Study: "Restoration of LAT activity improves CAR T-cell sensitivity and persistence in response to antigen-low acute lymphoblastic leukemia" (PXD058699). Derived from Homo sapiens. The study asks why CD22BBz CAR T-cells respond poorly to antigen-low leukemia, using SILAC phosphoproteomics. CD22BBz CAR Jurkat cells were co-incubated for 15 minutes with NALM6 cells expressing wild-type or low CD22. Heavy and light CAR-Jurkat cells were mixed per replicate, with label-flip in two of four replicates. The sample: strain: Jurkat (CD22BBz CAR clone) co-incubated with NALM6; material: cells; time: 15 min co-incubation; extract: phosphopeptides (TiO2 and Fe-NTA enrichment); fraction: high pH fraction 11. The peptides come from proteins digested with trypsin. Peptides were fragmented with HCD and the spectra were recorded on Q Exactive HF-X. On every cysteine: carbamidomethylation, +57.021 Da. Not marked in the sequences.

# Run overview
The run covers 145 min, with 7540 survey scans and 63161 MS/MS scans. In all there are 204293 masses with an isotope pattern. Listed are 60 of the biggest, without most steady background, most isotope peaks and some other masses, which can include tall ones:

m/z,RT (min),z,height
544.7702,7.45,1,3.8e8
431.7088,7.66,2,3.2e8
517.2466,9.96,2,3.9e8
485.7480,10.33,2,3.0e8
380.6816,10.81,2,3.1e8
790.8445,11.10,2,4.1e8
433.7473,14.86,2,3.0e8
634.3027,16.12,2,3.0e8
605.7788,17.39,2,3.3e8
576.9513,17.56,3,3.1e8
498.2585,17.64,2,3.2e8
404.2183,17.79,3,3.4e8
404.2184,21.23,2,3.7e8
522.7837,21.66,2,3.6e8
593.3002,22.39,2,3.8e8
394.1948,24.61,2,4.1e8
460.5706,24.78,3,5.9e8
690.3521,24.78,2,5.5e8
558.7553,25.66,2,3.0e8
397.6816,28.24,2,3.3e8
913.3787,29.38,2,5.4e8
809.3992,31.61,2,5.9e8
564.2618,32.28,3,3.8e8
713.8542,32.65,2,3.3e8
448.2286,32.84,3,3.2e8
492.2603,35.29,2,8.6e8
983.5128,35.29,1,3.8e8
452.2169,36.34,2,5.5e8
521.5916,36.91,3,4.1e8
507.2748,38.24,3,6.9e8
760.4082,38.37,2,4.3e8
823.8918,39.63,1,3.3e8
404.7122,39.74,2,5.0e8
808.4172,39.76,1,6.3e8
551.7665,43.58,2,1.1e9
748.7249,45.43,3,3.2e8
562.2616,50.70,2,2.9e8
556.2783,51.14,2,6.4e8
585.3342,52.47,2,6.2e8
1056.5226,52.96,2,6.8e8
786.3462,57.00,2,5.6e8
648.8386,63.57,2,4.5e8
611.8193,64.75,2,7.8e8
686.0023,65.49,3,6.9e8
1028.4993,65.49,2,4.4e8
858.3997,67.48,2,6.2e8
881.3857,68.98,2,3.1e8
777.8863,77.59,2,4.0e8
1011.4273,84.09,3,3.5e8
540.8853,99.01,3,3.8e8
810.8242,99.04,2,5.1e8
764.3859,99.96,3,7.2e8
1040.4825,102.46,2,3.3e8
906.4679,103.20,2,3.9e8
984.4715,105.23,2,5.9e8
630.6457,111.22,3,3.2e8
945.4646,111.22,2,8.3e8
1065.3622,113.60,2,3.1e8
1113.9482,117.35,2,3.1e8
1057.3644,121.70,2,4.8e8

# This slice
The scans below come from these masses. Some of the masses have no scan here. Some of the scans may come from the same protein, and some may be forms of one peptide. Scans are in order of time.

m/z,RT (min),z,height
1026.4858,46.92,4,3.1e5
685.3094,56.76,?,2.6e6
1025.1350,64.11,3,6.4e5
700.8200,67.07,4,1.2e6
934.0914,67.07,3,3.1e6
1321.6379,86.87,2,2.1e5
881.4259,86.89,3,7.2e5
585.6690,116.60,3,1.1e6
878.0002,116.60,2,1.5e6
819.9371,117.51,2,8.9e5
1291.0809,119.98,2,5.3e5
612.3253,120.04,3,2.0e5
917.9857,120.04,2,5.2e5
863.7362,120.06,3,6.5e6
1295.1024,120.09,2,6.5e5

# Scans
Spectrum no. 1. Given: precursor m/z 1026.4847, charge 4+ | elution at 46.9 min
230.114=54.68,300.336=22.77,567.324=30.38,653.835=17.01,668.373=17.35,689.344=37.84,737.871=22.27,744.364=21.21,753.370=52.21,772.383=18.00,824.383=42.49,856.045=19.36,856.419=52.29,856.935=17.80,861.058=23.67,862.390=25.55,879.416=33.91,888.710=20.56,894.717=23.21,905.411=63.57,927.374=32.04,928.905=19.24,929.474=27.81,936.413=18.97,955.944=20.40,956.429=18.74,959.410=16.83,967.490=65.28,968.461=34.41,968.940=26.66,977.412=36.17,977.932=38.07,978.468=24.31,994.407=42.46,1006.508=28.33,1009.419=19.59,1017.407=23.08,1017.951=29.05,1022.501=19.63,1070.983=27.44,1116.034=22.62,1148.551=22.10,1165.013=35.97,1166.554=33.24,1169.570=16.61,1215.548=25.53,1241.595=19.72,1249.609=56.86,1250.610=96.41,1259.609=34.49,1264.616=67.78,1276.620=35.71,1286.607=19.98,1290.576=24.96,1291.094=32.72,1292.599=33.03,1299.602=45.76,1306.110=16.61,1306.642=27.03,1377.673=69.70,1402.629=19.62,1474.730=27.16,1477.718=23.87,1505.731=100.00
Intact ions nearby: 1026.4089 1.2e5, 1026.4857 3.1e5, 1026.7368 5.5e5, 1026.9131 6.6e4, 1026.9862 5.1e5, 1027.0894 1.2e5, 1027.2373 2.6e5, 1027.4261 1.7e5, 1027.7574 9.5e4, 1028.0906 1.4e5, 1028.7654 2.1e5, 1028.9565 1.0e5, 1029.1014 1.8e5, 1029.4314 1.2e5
Peaks accounted for: 967.49 = y9, 1169.57 = y11, 1306.64 = y12, 653.84 = y12 2+, 1474.73 = y14, 737.87 = y14 2+, 905.41 = y17 2+, 955.94 = y18 2+, 1070.98 = y20 2+, 1165.01 = y22 2+, 1215.55 = y23 2+, 1299.60 = y25 2+, 230.11 = b2, 824.38 = b7, 1249.61 = b11, 1377.67 = b12, 689.34 = b12 2+, 1505.73 = b13, 753.37 = b13 2+, 772.38 = y15-H3PO4 2+, 856.42 = y17-H3PO4 2+, 1116.03 = y22-H3PO4 2+, 1166.55 = y23-H3PO4 2+, 1250.61 = y25-H3PO4 2+, 1290.58 = y25-H2O 2+, 1291.09 = y25-NH3 2+, 744.36 = b13-H2O 2+, 879.42 = b16-NH3 2+
Interpretation: TQSEESR(+6)PQSLQQPATSTTETPAS(ph)PAHTTPQTQSTSGR(+6) (90%)

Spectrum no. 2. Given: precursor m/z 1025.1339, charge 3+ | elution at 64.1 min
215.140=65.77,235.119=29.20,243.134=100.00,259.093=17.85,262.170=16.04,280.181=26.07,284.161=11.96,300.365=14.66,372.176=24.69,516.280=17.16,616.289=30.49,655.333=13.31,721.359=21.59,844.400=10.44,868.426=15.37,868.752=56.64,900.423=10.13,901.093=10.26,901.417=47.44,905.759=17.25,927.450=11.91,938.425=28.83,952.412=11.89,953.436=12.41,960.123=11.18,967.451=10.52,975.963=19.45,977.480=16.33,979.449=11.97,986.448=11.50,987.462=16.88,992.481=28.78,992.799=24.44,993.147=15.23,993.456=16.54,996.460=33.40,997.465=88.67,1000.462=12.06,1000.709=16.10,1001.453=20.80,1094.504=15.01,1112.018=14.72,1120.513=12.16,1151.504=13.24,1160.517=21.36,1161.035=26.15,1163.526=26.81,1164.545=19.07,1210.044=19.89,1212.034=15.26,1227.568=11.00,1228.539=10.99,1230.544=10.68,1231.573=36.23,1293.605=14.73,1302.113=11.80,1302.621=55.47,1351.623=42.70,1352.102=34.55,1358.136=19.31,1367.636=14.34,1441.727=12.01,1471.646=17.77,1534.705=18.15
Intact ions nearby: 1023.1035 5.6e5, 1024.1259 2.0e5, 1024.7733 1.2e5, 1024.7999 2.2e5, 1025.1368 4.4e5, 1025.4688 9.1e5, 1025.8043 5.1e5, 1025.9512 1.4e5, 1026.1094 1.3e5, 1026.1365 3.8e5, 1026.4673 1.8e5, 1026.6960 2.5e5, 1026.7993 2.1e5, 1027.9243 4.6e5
Peaks accounted for: 280.18 = y2, 900.42 = y8, 997.47 = y9, 1231.57 = y11, 616.29 = y11 2+, 1441.73 = y13, 721.36 = y13 2+, 1160.52 = y20 2+, 1210.04 = y21 2+, 1351.62 = y24 2+, 901.42 = y24 3+, 243.13 = b2, 372.18 = b3, 655.33 = b6, 262.17 = y2-H2O, 979.45 = y9-H2O, 996.46 = y18-H3PO4 2+, 1151.50 = y20-H2O 2+, 1161.04 = y21-H3PO4 2+, 1302.62 = y24-H3PO4 2+, 1471.65 = y26-H2O 2+, 1534.71 = b14-H3PO4, 215.14 = a2, 992.48 = precursor-H3PO4 3+, 235.12 = int. PH, 259.09 = int. EE, 284.16 = int. PSV
Interpretation: IEEPSVVETTHQDS(ph)PLPHPESTTSDEK(+4) (80%) or IEEPSVVETT(ph)HQDSPLPHPESTTSDEK(+4) (10%)
Positional isomers that this scan does not fully resolve.

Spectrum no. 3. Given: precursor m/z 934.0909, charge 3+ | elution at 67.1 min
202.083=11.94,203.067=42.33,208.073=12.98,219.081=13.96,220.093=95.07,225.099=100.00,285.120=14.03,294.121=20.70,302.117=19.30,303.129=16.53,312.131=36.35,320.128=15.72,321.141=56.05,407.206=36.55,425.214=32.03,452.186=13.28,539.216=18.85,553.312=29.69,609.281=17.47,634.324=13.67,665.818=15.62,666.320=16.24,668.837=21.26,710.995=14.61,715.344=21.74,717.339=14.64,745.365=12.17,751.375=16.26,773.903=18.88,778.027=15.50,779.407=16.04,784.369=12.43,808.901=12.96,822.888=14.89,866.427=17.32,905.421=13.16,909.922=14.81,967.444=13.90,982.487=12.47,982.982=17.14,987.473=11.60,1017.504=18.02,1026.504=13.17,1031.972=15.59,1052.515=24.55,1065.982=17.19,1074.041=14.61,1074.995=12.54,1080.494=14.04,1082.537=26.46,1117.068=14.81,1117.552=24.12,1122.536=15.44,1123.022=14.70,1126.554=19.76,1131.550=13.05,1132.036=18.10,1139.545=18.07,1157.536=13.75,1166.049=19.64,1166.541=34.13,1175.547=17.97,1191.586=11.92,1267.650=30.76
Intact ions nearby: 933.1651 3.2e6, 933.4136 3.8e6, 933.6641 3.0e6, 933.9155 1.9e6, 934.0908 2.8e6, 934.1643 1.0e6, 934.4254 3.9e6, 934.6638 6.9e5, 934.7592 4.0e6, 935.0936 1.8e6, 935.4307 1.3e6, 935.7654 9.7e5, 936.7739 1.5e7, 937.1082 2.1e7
Peaks accounted for: 220.09 = y2, 321.14 = y3, 452.19 = y4, 539.22 = y5, 225.10 = b2, 312.13 = b3, 425.21 = b4, 553.31 = b5, 779.41 = b7, 866.43 = b8, 1052.52 = b9, 1139.55 = b10, 1267.65 = b11, 634.32 = b11 2+, 822.89 = b14 2+, 909.92 = b16 2+, 967.44 = b17 2+, 1075.00 = b19 2+, 202.08 = y2-H2O, 203.07 = y2-NH3, 303.13 = y3-H2O, 294.12 = b3-H2O, 407.21 = b4-H2O, 1122.54 = b10-NH3, 668.84 = b12-H3PO4 2+, 773.90 = b14-H3PO4 2+, 982.49 = b18-H3PO4 2+, 1065.98 = b19-H2O 2+, 1082.54 = b20-H3PO4 2+, 1123.02 = b20-NH3 2+, 1166.05 = b21-H2O 2+, 1166.54 = b21-NH3 2+, 1191.59 = b22-H3PO4 2+, 219.08 = int. SM, 302.12 = int. SMT-H2O, 320.13 = int. SMT, 715.34 = int. PESWSK, 982.98 = b18-H3PO4 2+ isotope
Interpretation: SHSIKPESWSKS(ph)PISSDQSLSMTSN (98%)

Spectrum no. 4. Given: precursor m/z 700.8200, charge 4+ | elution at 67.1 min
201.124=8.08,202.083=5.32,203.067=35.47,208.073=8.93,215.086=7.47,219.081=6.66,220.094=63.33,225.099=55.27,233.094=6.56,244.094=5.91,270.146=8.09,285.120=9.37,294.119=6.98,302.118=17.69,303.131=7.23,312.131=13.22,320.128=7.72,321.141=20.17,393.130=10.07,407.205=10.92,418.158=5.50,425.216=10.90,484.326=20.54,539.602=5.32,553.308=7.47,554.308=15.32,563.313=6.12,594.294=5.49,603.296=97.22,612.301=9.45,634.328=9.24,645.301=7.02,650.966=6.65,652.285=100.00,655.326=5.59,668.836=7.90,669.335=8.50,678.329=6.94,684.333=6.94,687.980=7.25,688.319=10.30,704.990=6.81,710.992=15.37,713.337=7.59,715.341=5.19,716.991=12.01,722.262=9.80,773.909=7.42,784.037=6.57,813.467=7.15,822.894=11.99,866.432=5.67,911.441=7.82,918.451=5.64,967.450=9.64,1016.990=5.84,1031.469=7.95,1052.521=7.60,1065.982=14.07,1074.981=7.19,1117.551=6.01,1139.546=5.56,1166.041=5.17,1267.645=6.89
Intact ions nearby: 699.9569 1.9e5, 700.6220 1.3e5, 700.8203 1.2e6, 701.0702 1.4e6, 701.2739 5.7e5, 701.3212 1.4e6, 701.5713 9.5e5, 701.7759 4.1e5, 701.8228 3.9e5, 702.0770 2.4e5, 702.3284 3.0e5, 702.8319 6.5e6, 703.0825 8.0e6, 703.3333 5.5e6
Same neutral mass as scan 3, at another charge and at about the same time. Recurring here: scan 3's b10, b11, b11 2+, b14 2+, b17 2+, b19 2+, y2 and y3.
Peaks accounted for: 220.09 = y2, 321.14 = y3, 225.10 = b2, 312.13 = b3, 425.22 = b4, 553.31 = b5, 866.43 = b8, 1052.52 = b9, 1139.55 = b10, 1267.65 = b11, 634.33 = b11 2+, 822.89 = b14 2+, 967.45 = b17 2+, 645.30 = b17 3+, 1031.47 = b18 2+, 687.98 = b18 3+, 1074.98 = b19 2+, 716.99 = b19 3+, 202.08 = y2-H2O, 203.07 = y2-NH3, 303.13 = y3-H2O, 294.12 = b3-H2O, 407.21 = b4-H2O, 668.84 = b12-H3PO4 2+, 773.91 = b14-H3PO4 2+, 918.45 = b17-H3PO4 2+, 1065.98 = b19-H2O 2+, 1166.04 = b21-H2O 2+, 201.12 = int. SI, 215.09 = int. MT-H2O, 219.08 = int. SM, 233.09 = int. MT, 244.09 = int. DQ, 302.12 = int. SMT-H2O, 320.13 = int. SMT, 418.16 = int. SSDQ, 715.34 = int. PESWSK, 669.34 = b12-H3PO4 2+ isotope, 688.32 = b18 3+ isotope
Interpretation: SHSIKPESWSKS(ph)PISSDQSLSMTSN (98%)

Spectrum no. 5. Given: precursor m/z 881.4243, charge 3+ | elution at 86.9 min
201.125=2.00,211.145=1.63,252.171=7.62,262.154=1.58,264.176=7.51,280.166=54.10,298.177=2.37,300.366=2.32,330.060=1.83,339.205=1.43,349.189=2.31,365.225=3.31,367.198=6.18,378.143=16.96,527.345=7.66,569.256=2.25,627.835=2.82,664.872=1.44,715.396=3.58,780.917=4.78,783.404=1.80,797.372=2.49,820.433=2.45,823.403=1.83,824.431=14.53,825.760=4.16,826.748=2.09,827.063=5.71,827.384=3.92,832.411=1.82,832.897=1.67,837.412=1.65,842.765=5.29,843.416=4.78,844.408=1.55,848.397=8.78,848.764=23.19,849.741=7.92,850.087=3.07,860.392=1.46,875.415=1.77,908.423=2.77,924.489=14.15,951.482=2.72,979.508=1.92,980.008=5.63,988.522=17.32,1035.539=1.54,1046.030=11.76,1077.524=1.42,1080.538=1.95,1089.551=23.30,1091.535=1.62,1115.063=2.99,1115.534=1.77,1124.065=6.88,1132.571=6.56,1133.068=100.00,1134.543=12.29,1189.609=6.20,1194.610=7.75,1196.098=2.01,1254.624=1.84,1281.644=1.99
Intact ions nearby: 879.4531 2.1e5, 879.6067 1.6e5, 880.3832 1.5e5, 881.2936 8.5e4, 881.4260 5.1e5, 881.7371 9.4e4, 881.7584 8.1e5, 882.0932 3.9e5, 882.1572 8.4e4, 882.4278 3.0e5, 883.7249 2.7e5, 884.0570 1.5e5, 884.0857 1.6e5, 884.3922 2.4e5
Peaks accounted for: 365.23 = y3, 527.35 = y4, 264.18 = y4 2+, 664.87 = y12 2+, 715.40 = y13 2+, 780.92 = y14 2+, 824.43 = y15 2+, 924.49 = y17 2+, 988.52 = y18 2+, 1046.03 = y19 2+, 1089.55 = y20 2+, 1133.07 = y21 2+, 1189.61 = y22 2+, 825.76 = y23 3+, 378.14 = b3, 979.51 = y18-H2O 2+, 980.01 = y18-NH3 2+, 1080.54 = y20-H2O 2+, 1124.07 = y21-H2O 2+, 280.17 = b3-H3PO4, 367.20 = b4-H3PO4, 569.26 = b6-H3PO4, 848.76 = precursor-H3PO4 3+, 875.42 = precursor-H2O 3+, 201.13 = int. IS, 211.15 = int. PI, 298.18 = int. PIS
Interpretation: S(ph)PISSDQSLSMTSNTILSADR(+6)PSR(+6) (99%)

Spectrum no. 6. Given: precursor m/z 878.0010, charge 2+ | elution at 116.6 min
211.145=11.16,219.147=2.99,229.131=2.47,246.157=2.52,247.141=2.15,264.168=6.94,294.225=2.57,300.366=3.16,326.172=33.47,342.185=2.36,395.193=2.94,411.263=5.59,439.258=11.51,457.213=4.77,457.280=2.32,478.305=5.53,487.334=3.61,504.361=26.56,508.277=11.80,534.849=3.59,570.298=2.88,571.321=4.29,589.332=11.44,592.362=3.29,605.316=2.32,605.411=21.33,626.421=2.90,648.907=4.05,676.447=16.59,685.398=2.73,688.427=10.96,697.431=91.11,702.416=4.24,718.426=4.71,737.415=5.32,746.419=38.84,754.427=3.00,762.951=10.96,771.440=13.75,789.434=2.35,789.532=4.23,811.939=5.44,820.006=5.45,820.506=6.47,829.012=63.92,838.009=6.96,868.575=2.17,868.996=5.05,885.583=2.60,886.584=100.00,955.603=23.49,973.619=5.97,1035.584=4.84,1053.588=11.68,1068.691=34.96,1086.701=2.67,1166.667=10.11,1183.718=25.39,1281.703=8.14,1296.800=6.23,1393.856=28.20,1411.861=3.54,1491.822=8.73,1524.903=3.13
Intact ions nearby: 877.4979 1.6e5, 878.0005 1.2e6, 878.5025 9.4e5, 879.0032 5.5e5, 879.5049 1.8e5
Peaks accounted for: 294.23 = y2, 504.36 = y4, 605.41 = y5, 676.45 = y6, 789.53 = y7, 886.58 = y8, 1053.59 = y9, 1166.67 = y10, 1281.70 = y11, 1491.82 = y13, 746.42 = y13 2+, 811.94 = y14 2+, 264.17 = b2, 589.33 = b5, 702.42 = b6, 487.33 = y4-NH3, 868.58 = y8-H2O, 955.60 = y9-H3PO4, 478.31 = y9-H3PO4 2+, 1068.69 = y10-H3PO4, 534.85 = y10-H3PO4 2+, 1183.72 = y11-H3PO4, 592.36 = y11-H3PO4 2+, 1296.80 = y12-H3PO4, 648.91 = y12-H3PO4 2+, 1393.86 = y13-H3PO4, 697.43 = y13-H3PO4 2+, 737.42 = y13-H2O 2+, 1524.90 = y14-H3PO4, 762.95 = y14-H3PO4 2+, 246.16 = b2-H2O, 247.14 = b2-NH3, 457.28 = b4-NH3, 571.32 = b5-H2O, 771.44 = b7-H3PO4, 829.01 = precursor-H3PO4 2+, 869.00 = precursor-H2O 2+, 211.15 = int. PL, 326.17 = int. PLD, 342.19 = int. MPL, 439.26 = int. PLDL, 457.21 = int. MPLD
Interpretation: K(+4)MPLDLS(ph)PLATPIIR(+6) (99%)

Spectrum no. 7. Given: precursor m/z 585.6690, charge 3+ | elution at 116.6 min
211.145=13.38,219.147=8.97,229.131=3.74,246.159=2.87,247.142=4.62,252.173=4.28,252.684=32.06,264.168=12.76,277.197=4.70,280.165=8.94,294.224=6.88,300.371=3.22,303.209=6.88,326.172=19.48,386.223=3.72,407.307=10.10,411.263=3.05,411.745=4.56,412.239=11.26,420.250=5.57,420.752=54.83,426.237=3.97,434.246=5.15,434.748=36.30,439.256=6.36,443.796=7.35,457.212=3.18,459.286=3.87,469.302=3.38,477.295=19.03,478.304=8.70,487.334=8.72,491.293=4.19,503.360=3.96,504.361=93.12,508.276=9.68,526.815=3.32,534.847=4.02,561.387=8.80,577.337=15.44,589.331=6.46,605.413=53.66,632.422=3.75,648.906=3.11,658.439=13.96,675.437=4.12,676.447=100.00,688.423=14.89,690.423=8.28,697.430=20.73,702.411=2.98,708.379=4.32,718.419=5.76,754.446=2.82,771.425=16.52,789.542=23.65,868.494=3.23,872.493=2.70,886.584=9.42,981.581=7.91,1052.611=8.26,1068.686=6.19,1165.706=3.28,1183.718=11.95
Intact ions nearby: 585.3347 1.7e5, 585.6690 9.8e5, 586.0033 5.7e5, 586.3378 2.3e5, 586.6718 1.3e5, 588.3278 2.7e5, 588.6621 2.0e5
The same neutral mass as scan 6, at another charge and at about the same time. The peaks in common include scan 6's b2, b5, b6, y2, y4, y5, y6 and y8.
Peaks accounted for: 294.22 = y2, 407.31 = y3, 504.36 = y4, 252.68 = y4 2+, 605.41 = y5, 303.21 = y5 2+, 676.45 = y6, 886.58 = y8, 443.80 = y8 2+, 264.17 = b2, 589.33 = b5, 702.41 = b6, 277.20 = y2-NH3, 487.33 = y4-NH3, 658.44 = y6-H2O, 478.30 = y9-H3PO4 2+, 1068.69 = y10-H3PO4, 534.85 = y10-H3PO4 2+, 1183.72 = y11-H3PO4, 648.91 = y12-H3PO4 2+, 697.43 = y13-H3PO4 2+, 246.16 = b2-H2O, 247.14 = b2-NH3, 386.22 = b7-H3PO4 2+, 868.49 = b8-H3PO4, 434.75 = b8-H3PO4 2+, 981.58 = b9-H3PO4, 491.29 = b9-H3PO4 2+, 1052.61 = b10-H3PO4, 526.82 = b10-H3PO4 2+, 577.34 = b11-H3PO4 2+, 211.15 = int. PL, 326.17 = int. PLD, 439.26 = int. PLDL, 457.21 = int. MPLD
Interpretation: K(+4)MPLDLS(ph)PLATPIIR(+6) (99%)

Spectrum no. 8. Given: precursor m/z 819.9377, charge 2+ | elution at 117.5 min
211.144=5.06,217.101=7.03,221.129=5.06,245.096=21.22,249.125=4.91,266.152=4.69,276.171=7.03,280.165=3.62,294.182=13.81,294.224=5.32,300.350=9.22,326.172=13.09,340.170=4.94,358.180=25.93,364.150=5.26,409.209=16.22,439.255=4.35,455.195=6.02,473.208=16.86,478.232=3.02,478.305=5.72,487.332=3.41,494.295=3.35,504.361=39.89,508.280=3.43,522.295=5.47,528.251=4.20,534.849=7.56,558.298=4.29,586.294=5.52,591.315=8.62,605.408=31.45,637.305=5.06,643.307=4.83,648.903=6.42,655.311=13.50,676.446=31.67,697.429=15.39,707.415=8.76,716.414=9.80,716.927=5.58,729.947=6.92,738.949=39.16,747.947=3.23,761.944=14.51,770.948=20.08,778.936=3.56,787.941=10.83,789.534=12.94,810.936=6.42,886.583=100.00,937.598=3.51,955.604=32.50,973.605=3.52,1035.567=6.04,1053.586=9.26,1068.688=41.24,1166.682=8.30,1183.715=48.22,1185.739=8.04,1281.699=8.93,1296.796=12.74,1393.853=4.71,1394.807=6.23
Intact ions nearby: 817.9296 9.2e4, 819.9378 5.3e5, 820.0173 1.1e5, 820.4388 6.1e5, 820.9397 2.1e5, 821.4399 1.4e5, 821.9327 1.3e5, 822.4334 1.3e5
Compared with scan 7, the neutral mass is about 116.12 Da lighter. The peaks in common include scan 7's y2, y4, y5, y6 and y8. Moved by the same mass: that scan's b5 to 473.21 (b4 here), b6 to 586.29 (b5 here).
Peaks accounted for: 294.22 = y2, 504.36 = y4, 605.41 = y5, 676.45 = y6, 789.53 = y7, 886.58 = y8, 1053.59 = y9, 1166.68 = y10, 1281.70 = y11, 245.10 = b2, 358.18 = b3, 473.21 = b4, 586.29 = b5, 487.33 = y4-NH3, 955.60 = y9-H3PO4, 1035.57 = y9-H2O, 478.31 = y9-H3PO4 2+, 1068.69 = y10-H3PO4, 534.85 = y10-H3PO4 2+, 1183.72 = y11-H3PO4, 1296.80 = y12-H3PO4, 648.90 = y12-H3PO4 2+, 1393.85 = y13-H3PO4, 697.43 = y13-H3PO4 2+, 294.18 = b3-CH4SO, 340.17 = b3-H2O, 409.21 = b4-CH4SO, 455.20 = b4-H2O, 522.30 = b5-CH4SO, 655.31 = b6-H3PO4, 217.10 = a2, 558.30 = a5, 770.95 = precursor-H3PO4 2+, 787.94 = precursor-CH4SO 2+, 810.94 = precursor-H2O 2+, 211.14 = int. PL, 326.17 = int. PLD, 439.26 = int. PLDL
Interpretation: M(ox)PLDLS(ph)PLATPIIR(+6) (99%)

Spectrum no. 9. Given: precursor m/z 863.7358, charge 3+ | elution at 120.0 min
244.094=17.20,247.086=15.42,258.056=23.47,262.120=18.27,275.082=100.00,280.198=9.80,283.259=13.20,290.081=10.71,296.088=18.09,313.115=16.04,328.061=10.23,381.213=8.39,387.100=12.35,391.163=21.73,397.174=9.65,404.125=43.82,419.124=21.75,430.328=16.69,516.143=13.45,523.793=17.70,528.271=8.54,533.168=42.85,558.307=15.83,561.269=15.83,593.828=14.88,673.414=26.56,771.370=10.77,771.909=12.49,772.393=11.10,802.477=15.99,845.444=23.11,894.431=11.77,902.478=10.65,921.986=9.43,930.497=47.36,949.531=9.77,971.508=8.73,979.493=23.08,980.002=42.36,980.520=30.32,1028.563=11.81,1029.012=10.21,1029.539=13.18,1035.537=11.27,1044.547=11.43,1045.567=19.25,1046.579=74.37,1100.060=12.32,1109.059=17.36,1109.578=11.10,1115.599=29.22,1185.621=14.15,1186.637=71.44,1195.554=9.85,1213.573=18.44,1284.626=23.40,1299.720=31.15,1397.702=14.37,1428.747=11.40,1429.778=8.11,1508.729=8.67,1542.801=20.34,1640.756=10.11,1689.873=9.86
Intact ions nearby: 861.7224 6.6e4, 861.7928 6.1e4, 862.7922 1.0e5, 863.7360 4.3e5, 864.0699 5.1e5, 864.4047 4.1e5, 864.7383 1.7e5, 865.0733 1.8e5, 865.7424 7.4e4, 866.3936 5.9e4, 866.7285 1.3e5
Peaks accounted for: 283.26 = y2, 430.33 = y3, 673.41 = y5, 949.53 = y7, 1046.58 = y8, 523.79 = y8 2+, 1213.57 = y9, 1284.63 = y10, 1397.70 = y11, 894.43 = y14 2+, 979.49 = y16 2+, 1029.01 = y17 2+, 275.08 = b2, 404.13 = b3, 533.17 = b4, 1028.56 = y8-H2O, 1115.60 = y9-H3PO4, 558.31 = y9-H3PO4 2+, 1186.64 = y10-H3PO4, 593.83 = y10-H3PO4 2+, 1299.72 = y11-H3PO4, 1508.73 = y12-H2O, 1542.80 = y13-H3PO4, 771.91 = y13-H3PO4 2+, 1689.87 = y14-H3PO4, 845.44 = y14-H3PO4 2+, 930.50 = y16-H3PO4 2+, 1044.55 = y18-H3PO4 2+, 258.06 = b2-NH3, 387.10 = b3-NH3, 516.14 = b4-NH3, 247.09 = a2, 244.09 = int. NE, 262.12 = int. FN, 280.20 = int. FK(+4), 290.08 = int. CE, 391.16 = int. FNE, 419.12 = int. CEE, 980.00 = y16 2+ isotope
Interpretation: NCEEVGLFNELAS(ph)PFENEFK(+4)K(+4) (99%)

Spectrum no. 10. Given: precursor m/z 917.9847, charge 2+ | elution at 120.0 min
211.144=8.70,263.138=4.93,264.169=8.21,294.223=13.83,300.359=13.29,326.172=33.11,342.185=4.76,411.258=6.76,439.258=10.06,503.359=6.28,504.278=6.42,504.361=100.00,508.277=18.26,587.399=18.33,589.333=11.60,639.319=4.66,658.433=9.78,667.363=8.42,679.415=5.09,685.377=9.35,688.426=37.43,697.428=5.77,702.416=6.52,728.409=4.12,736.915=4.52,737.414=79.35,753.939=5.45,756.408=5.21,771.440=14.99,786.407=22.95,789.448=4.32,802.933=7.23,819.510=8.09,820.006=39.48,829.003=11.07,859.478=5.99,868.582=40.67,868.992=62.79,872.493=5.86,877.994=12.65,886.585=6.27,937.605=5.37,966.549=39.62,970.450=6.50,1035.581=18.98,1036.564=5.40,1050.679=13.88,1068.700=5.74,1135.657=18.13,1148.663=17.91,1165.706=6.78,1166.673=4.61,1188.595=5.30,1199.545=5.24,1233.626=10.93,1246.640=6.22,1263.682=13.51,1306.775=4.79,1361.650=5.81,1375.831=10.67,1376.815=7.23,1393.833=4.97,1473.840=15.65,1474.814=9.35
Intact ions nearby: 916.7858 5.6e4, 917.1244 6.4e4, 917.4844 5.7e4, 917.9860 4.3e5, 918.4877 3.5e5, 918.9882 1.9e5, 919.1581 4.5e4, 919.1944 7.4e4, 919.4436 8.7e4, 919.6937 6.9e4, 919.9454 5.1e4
Against scan 6, the neutral mass is about 79.97 Da heavier. Recurring here: scan 6's b2, b5, b6, y2 and y4. Moved by the same mass: that scan's y5 to 685.38, y6 to 756.41, y8 to 966.55, y10 to 1246.64, y11 to 1361.65.
Peaks accounted for: 294.22 = y2, 504.36 = y4, 685.38 = y5, 756.41 = y6, 966.55 = y8, 1246.64 = y10, 1361.65 = y11, 786.41 = y13 2+, 264.17 = b2, 589.33 = b5, 702.42 = b6, 587.40 = y5-H3PO4, 667.36 = y5-H2O, 658.43 = y6-H3PO4, 868.58 = y8-H3PO4, 1035.58 = y9-H3PO4, 1148.66 = y10-H3PO4, 1263.68 = y11-H3PO4, 1473.84 = y13-H3PO4, 737.41 = y13-H3PO4 2+, 802.93 = y14-H3PO4 2+, 771.44 = b7-H3PO4, 1233.63 = b11-H3PO4, 868.99 = precursor-H3PO4 2+, 211.14 = int. PL, 326.17 = int. PLD, 342.19 = int. MPL, 439.26 = int. PLDL
Interpretation: K(+4)MPLDLS(ph)PLAT(ph)PIIR(+6) (99%)

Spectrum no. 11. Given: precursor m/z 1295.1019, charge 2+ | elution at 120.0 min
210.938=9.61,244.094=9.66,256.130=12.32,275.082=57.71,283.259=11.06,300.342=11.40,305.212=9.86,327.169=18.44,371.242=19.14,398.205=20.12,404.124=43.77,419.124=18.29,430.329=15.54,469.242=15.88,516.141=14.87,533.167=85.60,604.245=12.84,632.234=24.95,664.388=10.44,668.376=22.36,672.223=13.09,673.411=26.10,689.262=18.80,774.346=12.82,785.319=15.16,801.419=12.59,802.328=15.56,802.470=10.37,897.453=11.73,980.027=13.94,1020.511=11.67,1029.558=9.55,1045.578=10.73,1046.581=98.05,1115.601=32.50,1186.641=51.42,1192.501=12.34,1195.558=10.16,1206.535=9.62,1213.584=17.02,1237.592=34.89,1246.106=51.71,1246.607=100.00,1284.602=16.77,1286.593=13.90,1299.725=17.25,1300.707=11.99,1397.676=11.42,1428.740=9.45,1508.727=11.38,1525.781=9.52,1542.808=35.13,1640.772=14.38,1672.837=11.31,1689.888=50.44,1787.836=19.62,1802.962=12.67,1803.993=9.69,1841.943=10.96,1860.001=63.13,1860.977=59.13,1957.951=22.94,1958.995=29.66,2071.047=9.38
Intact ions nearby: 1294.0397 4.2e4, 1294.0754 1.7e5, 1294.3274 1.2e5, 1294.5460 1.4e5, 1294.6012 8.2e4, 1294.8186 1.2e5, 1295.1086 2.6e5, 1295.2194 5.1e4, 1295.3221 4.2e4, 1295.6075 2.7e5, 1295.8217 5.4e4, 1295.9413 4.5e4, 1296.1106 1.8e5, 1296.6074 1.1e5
Same neutral mass as scan 9, at another charge and at about the same time. Shared peaks include scan 9's b4, y2, y3, y5, y8, y9, y10 and y11.
Peaks accounted for: 283.26 = y2, 430.33 = y3, 673.41 = y5, 802.47 = y6, 1046.58 = y8, 1213.58 = y9, 1284.60 = y10, 1397.68 = y11, 1640.77 = y13, 1787.84 = y14, 1957.95 = y16, 275.08 = b2, 404.12 = b3, 533.17 = b4, 632.23 = b5, 689.26 = b6, 802.33 = b7, 1192.50 = b10, 1029.56 = y8-NH3, 1115.60 = y9-H3PO4, 1195.56 = y9-H2O, 1186.64 = y10-H3PO4, 1299.73 = y11-H3PO4, 1428.74 = y12-H3PO4, 1508.73 = y12-H2O, 1542.81 = y13-H3PO4, 1689.89 = y14-H3PO4, 1802.96 = y15-H3PO4, 1860.00 = y16-H3PO4, 980.03 = y17-H3PO4 2+, 1020.51 = y17-NH3 2+, 516.14 = b4-NH3, 672.22 = b6-NH3, 785.32 = b7-NH3, 604.25 = a5, 774.35 = a7, 1246.11 = precursor-H3PO4 2+, 1286.59 = precursor-NH3 2+, 244.09 = int. NE, 419.12 = int. CEE, 1246.61 = precursor-H3PO4 2+ isotope
Interpretation: NCEEVGLFNELAS(ph)PFENEFK(+4)K(+4) (99%)

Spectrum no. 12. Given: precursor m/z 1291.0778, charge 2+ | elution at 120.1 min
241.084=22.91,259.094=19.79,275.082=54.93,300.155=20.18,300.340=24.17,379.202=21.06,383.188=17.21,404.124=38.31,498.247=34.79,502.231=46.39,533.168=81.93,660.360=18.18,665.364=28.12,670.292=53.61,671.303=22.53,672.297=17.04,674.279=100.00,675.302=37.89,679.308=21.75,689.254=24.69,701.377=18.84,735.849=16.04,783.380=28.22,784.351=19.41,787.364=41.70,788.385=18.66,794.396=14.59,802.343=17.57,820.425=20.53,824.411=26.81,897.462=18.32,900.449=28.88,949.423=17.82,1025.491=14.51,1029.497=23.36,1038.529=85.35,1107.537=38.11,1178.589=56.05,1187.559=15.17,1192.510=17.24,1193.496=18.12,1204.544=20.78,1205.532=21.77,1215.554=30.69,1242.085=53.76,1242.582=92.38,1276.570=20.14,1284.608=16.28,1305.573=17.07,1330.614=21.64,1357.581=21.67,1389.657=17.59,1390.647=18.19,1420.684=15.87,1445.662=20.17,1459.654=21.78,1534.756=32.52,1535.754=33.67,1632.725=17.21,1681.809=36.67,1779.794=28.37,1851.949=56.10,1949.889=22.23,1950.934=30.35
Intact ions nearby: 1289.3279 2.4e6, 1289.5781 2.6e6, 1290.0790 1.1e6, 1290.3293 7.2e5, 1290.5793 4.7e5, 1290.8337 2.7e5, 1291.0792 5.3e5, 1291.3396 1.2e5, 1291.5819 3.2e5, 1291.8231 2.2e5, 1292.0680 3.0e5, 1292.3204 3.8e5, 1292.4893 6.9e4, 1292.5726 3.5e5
Relative to scan 9, the neutral mass is about 8.04 Da lighter. Recurring here: scan 9's b2, b3 and b4. Shifted by that mass: scan 9's y5 to 665.36, y8 to 1038.53, y9 to 1205.53, y10 to 1276.57, y11 to 1389.66.
Peaks accounted for: 665.36 = y5, 794.40 = y6, 1038.53 = y8, 1205.53 = y9, 1276.57 = y10, 1389.66 = y11, 1632.73 = y13, 1779.79 = y14, 1949.89 = y16, 275.08 = b2, 404.12 = b3, 533.17 = b4, 689.25 = b6, 802.34 = b7, 949.42 = b8, 1192.51 = b10, 1305.57 = b11, 1107.54 = y9-H3PO4, 1178.59 = y10-H3PO4, 1420.68 = y12-H3PO4, 1534.76 = y13-H3PO4, 1681.81 = y14-H3PO4, 1851.95 = y16-H3PO4, 1445.66 = b13-H3PO4, 1242.09 = precursor-H3PO4 2+, 241.08 = int. EE-H2O, 259.09 = int. EE, 1242.58 = precursor-H3PO4 2+ isotope, 1535.75 = y13-H3PO4 isotope
Interpretation: NCEEVGLFNELAS(ph)PFENEFKK (99%)

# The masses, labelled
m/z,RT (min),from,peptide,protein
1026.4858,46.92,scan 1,TQSEESR(+6)PQSLQQPATSTTETPAS(ph)PAHTTPQTQSTSGR(+6),ATF2
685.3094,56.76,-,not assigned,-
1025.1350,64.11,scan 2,IEEPSVVETTHQDS(ph)PLPHPESTTSDEK(+4) (site uncertain),ATF2
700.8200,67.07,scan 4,SHSIKPESWSKS(ph)PISSDQSLSMTSN,MED1
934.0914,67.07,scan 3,SHSIKPESWSKS(ph)PISSDQSLSMTSN,MED1
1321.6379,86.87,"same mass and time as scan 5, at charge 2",S(ph)PISSDQSLSMTSNTILSADR(+6)PSR(+6),MED1
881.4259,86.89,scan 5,S(ph)PISSDQSLSMTSNTILSADR(+6)PSR(+6),MED1
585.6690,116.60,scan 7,K(+4)MPLDLS(ph)PLATPIIR(+6),ATF2
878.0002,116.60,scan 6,K(+4)MPLDLS(ph)PLATPIIR(+6),ATF2
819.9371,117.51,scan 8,M(ox)PLDLS(ph)PLATPIIR(+6),ATF2
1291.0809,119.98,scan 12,NCEEVGLFNELAS(ph)PFENEFKK,ATF2
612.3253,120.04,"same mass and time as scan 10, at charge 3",K(+4)MPLDLS(ph)PLAT(ph)PIIR(+6),ATF2
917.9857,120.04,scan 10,K(+4)MPLDLS(ph)PLAT(ph)PIIR(+6),ATF2
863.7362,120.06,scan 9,NCEEVGLFNELAS(ph)PFENEFK(+4)K(+4),ATF2
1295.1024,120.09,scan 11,NCEEVGLFNELAS(ph)PFENEFK(+4)K(+4),ATF2

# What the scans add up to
- Scans 1, 2, 6, 7, 8, 9, 10, 11 and 12: 5 peptides of Cyclic AMP-dependent transcription factor ATF-2 (ATF2, P15336). These scans cover residues 78-98, 106-120, 123-149 and 305-342 of its 505 residues.
- Scans 3, 4 and 5: 2 peptides of Mediator of RNA polymerase II transcription subunit 1 (MED1, Q15648). These scans cover residues 1525-1559 of its 1581 residues.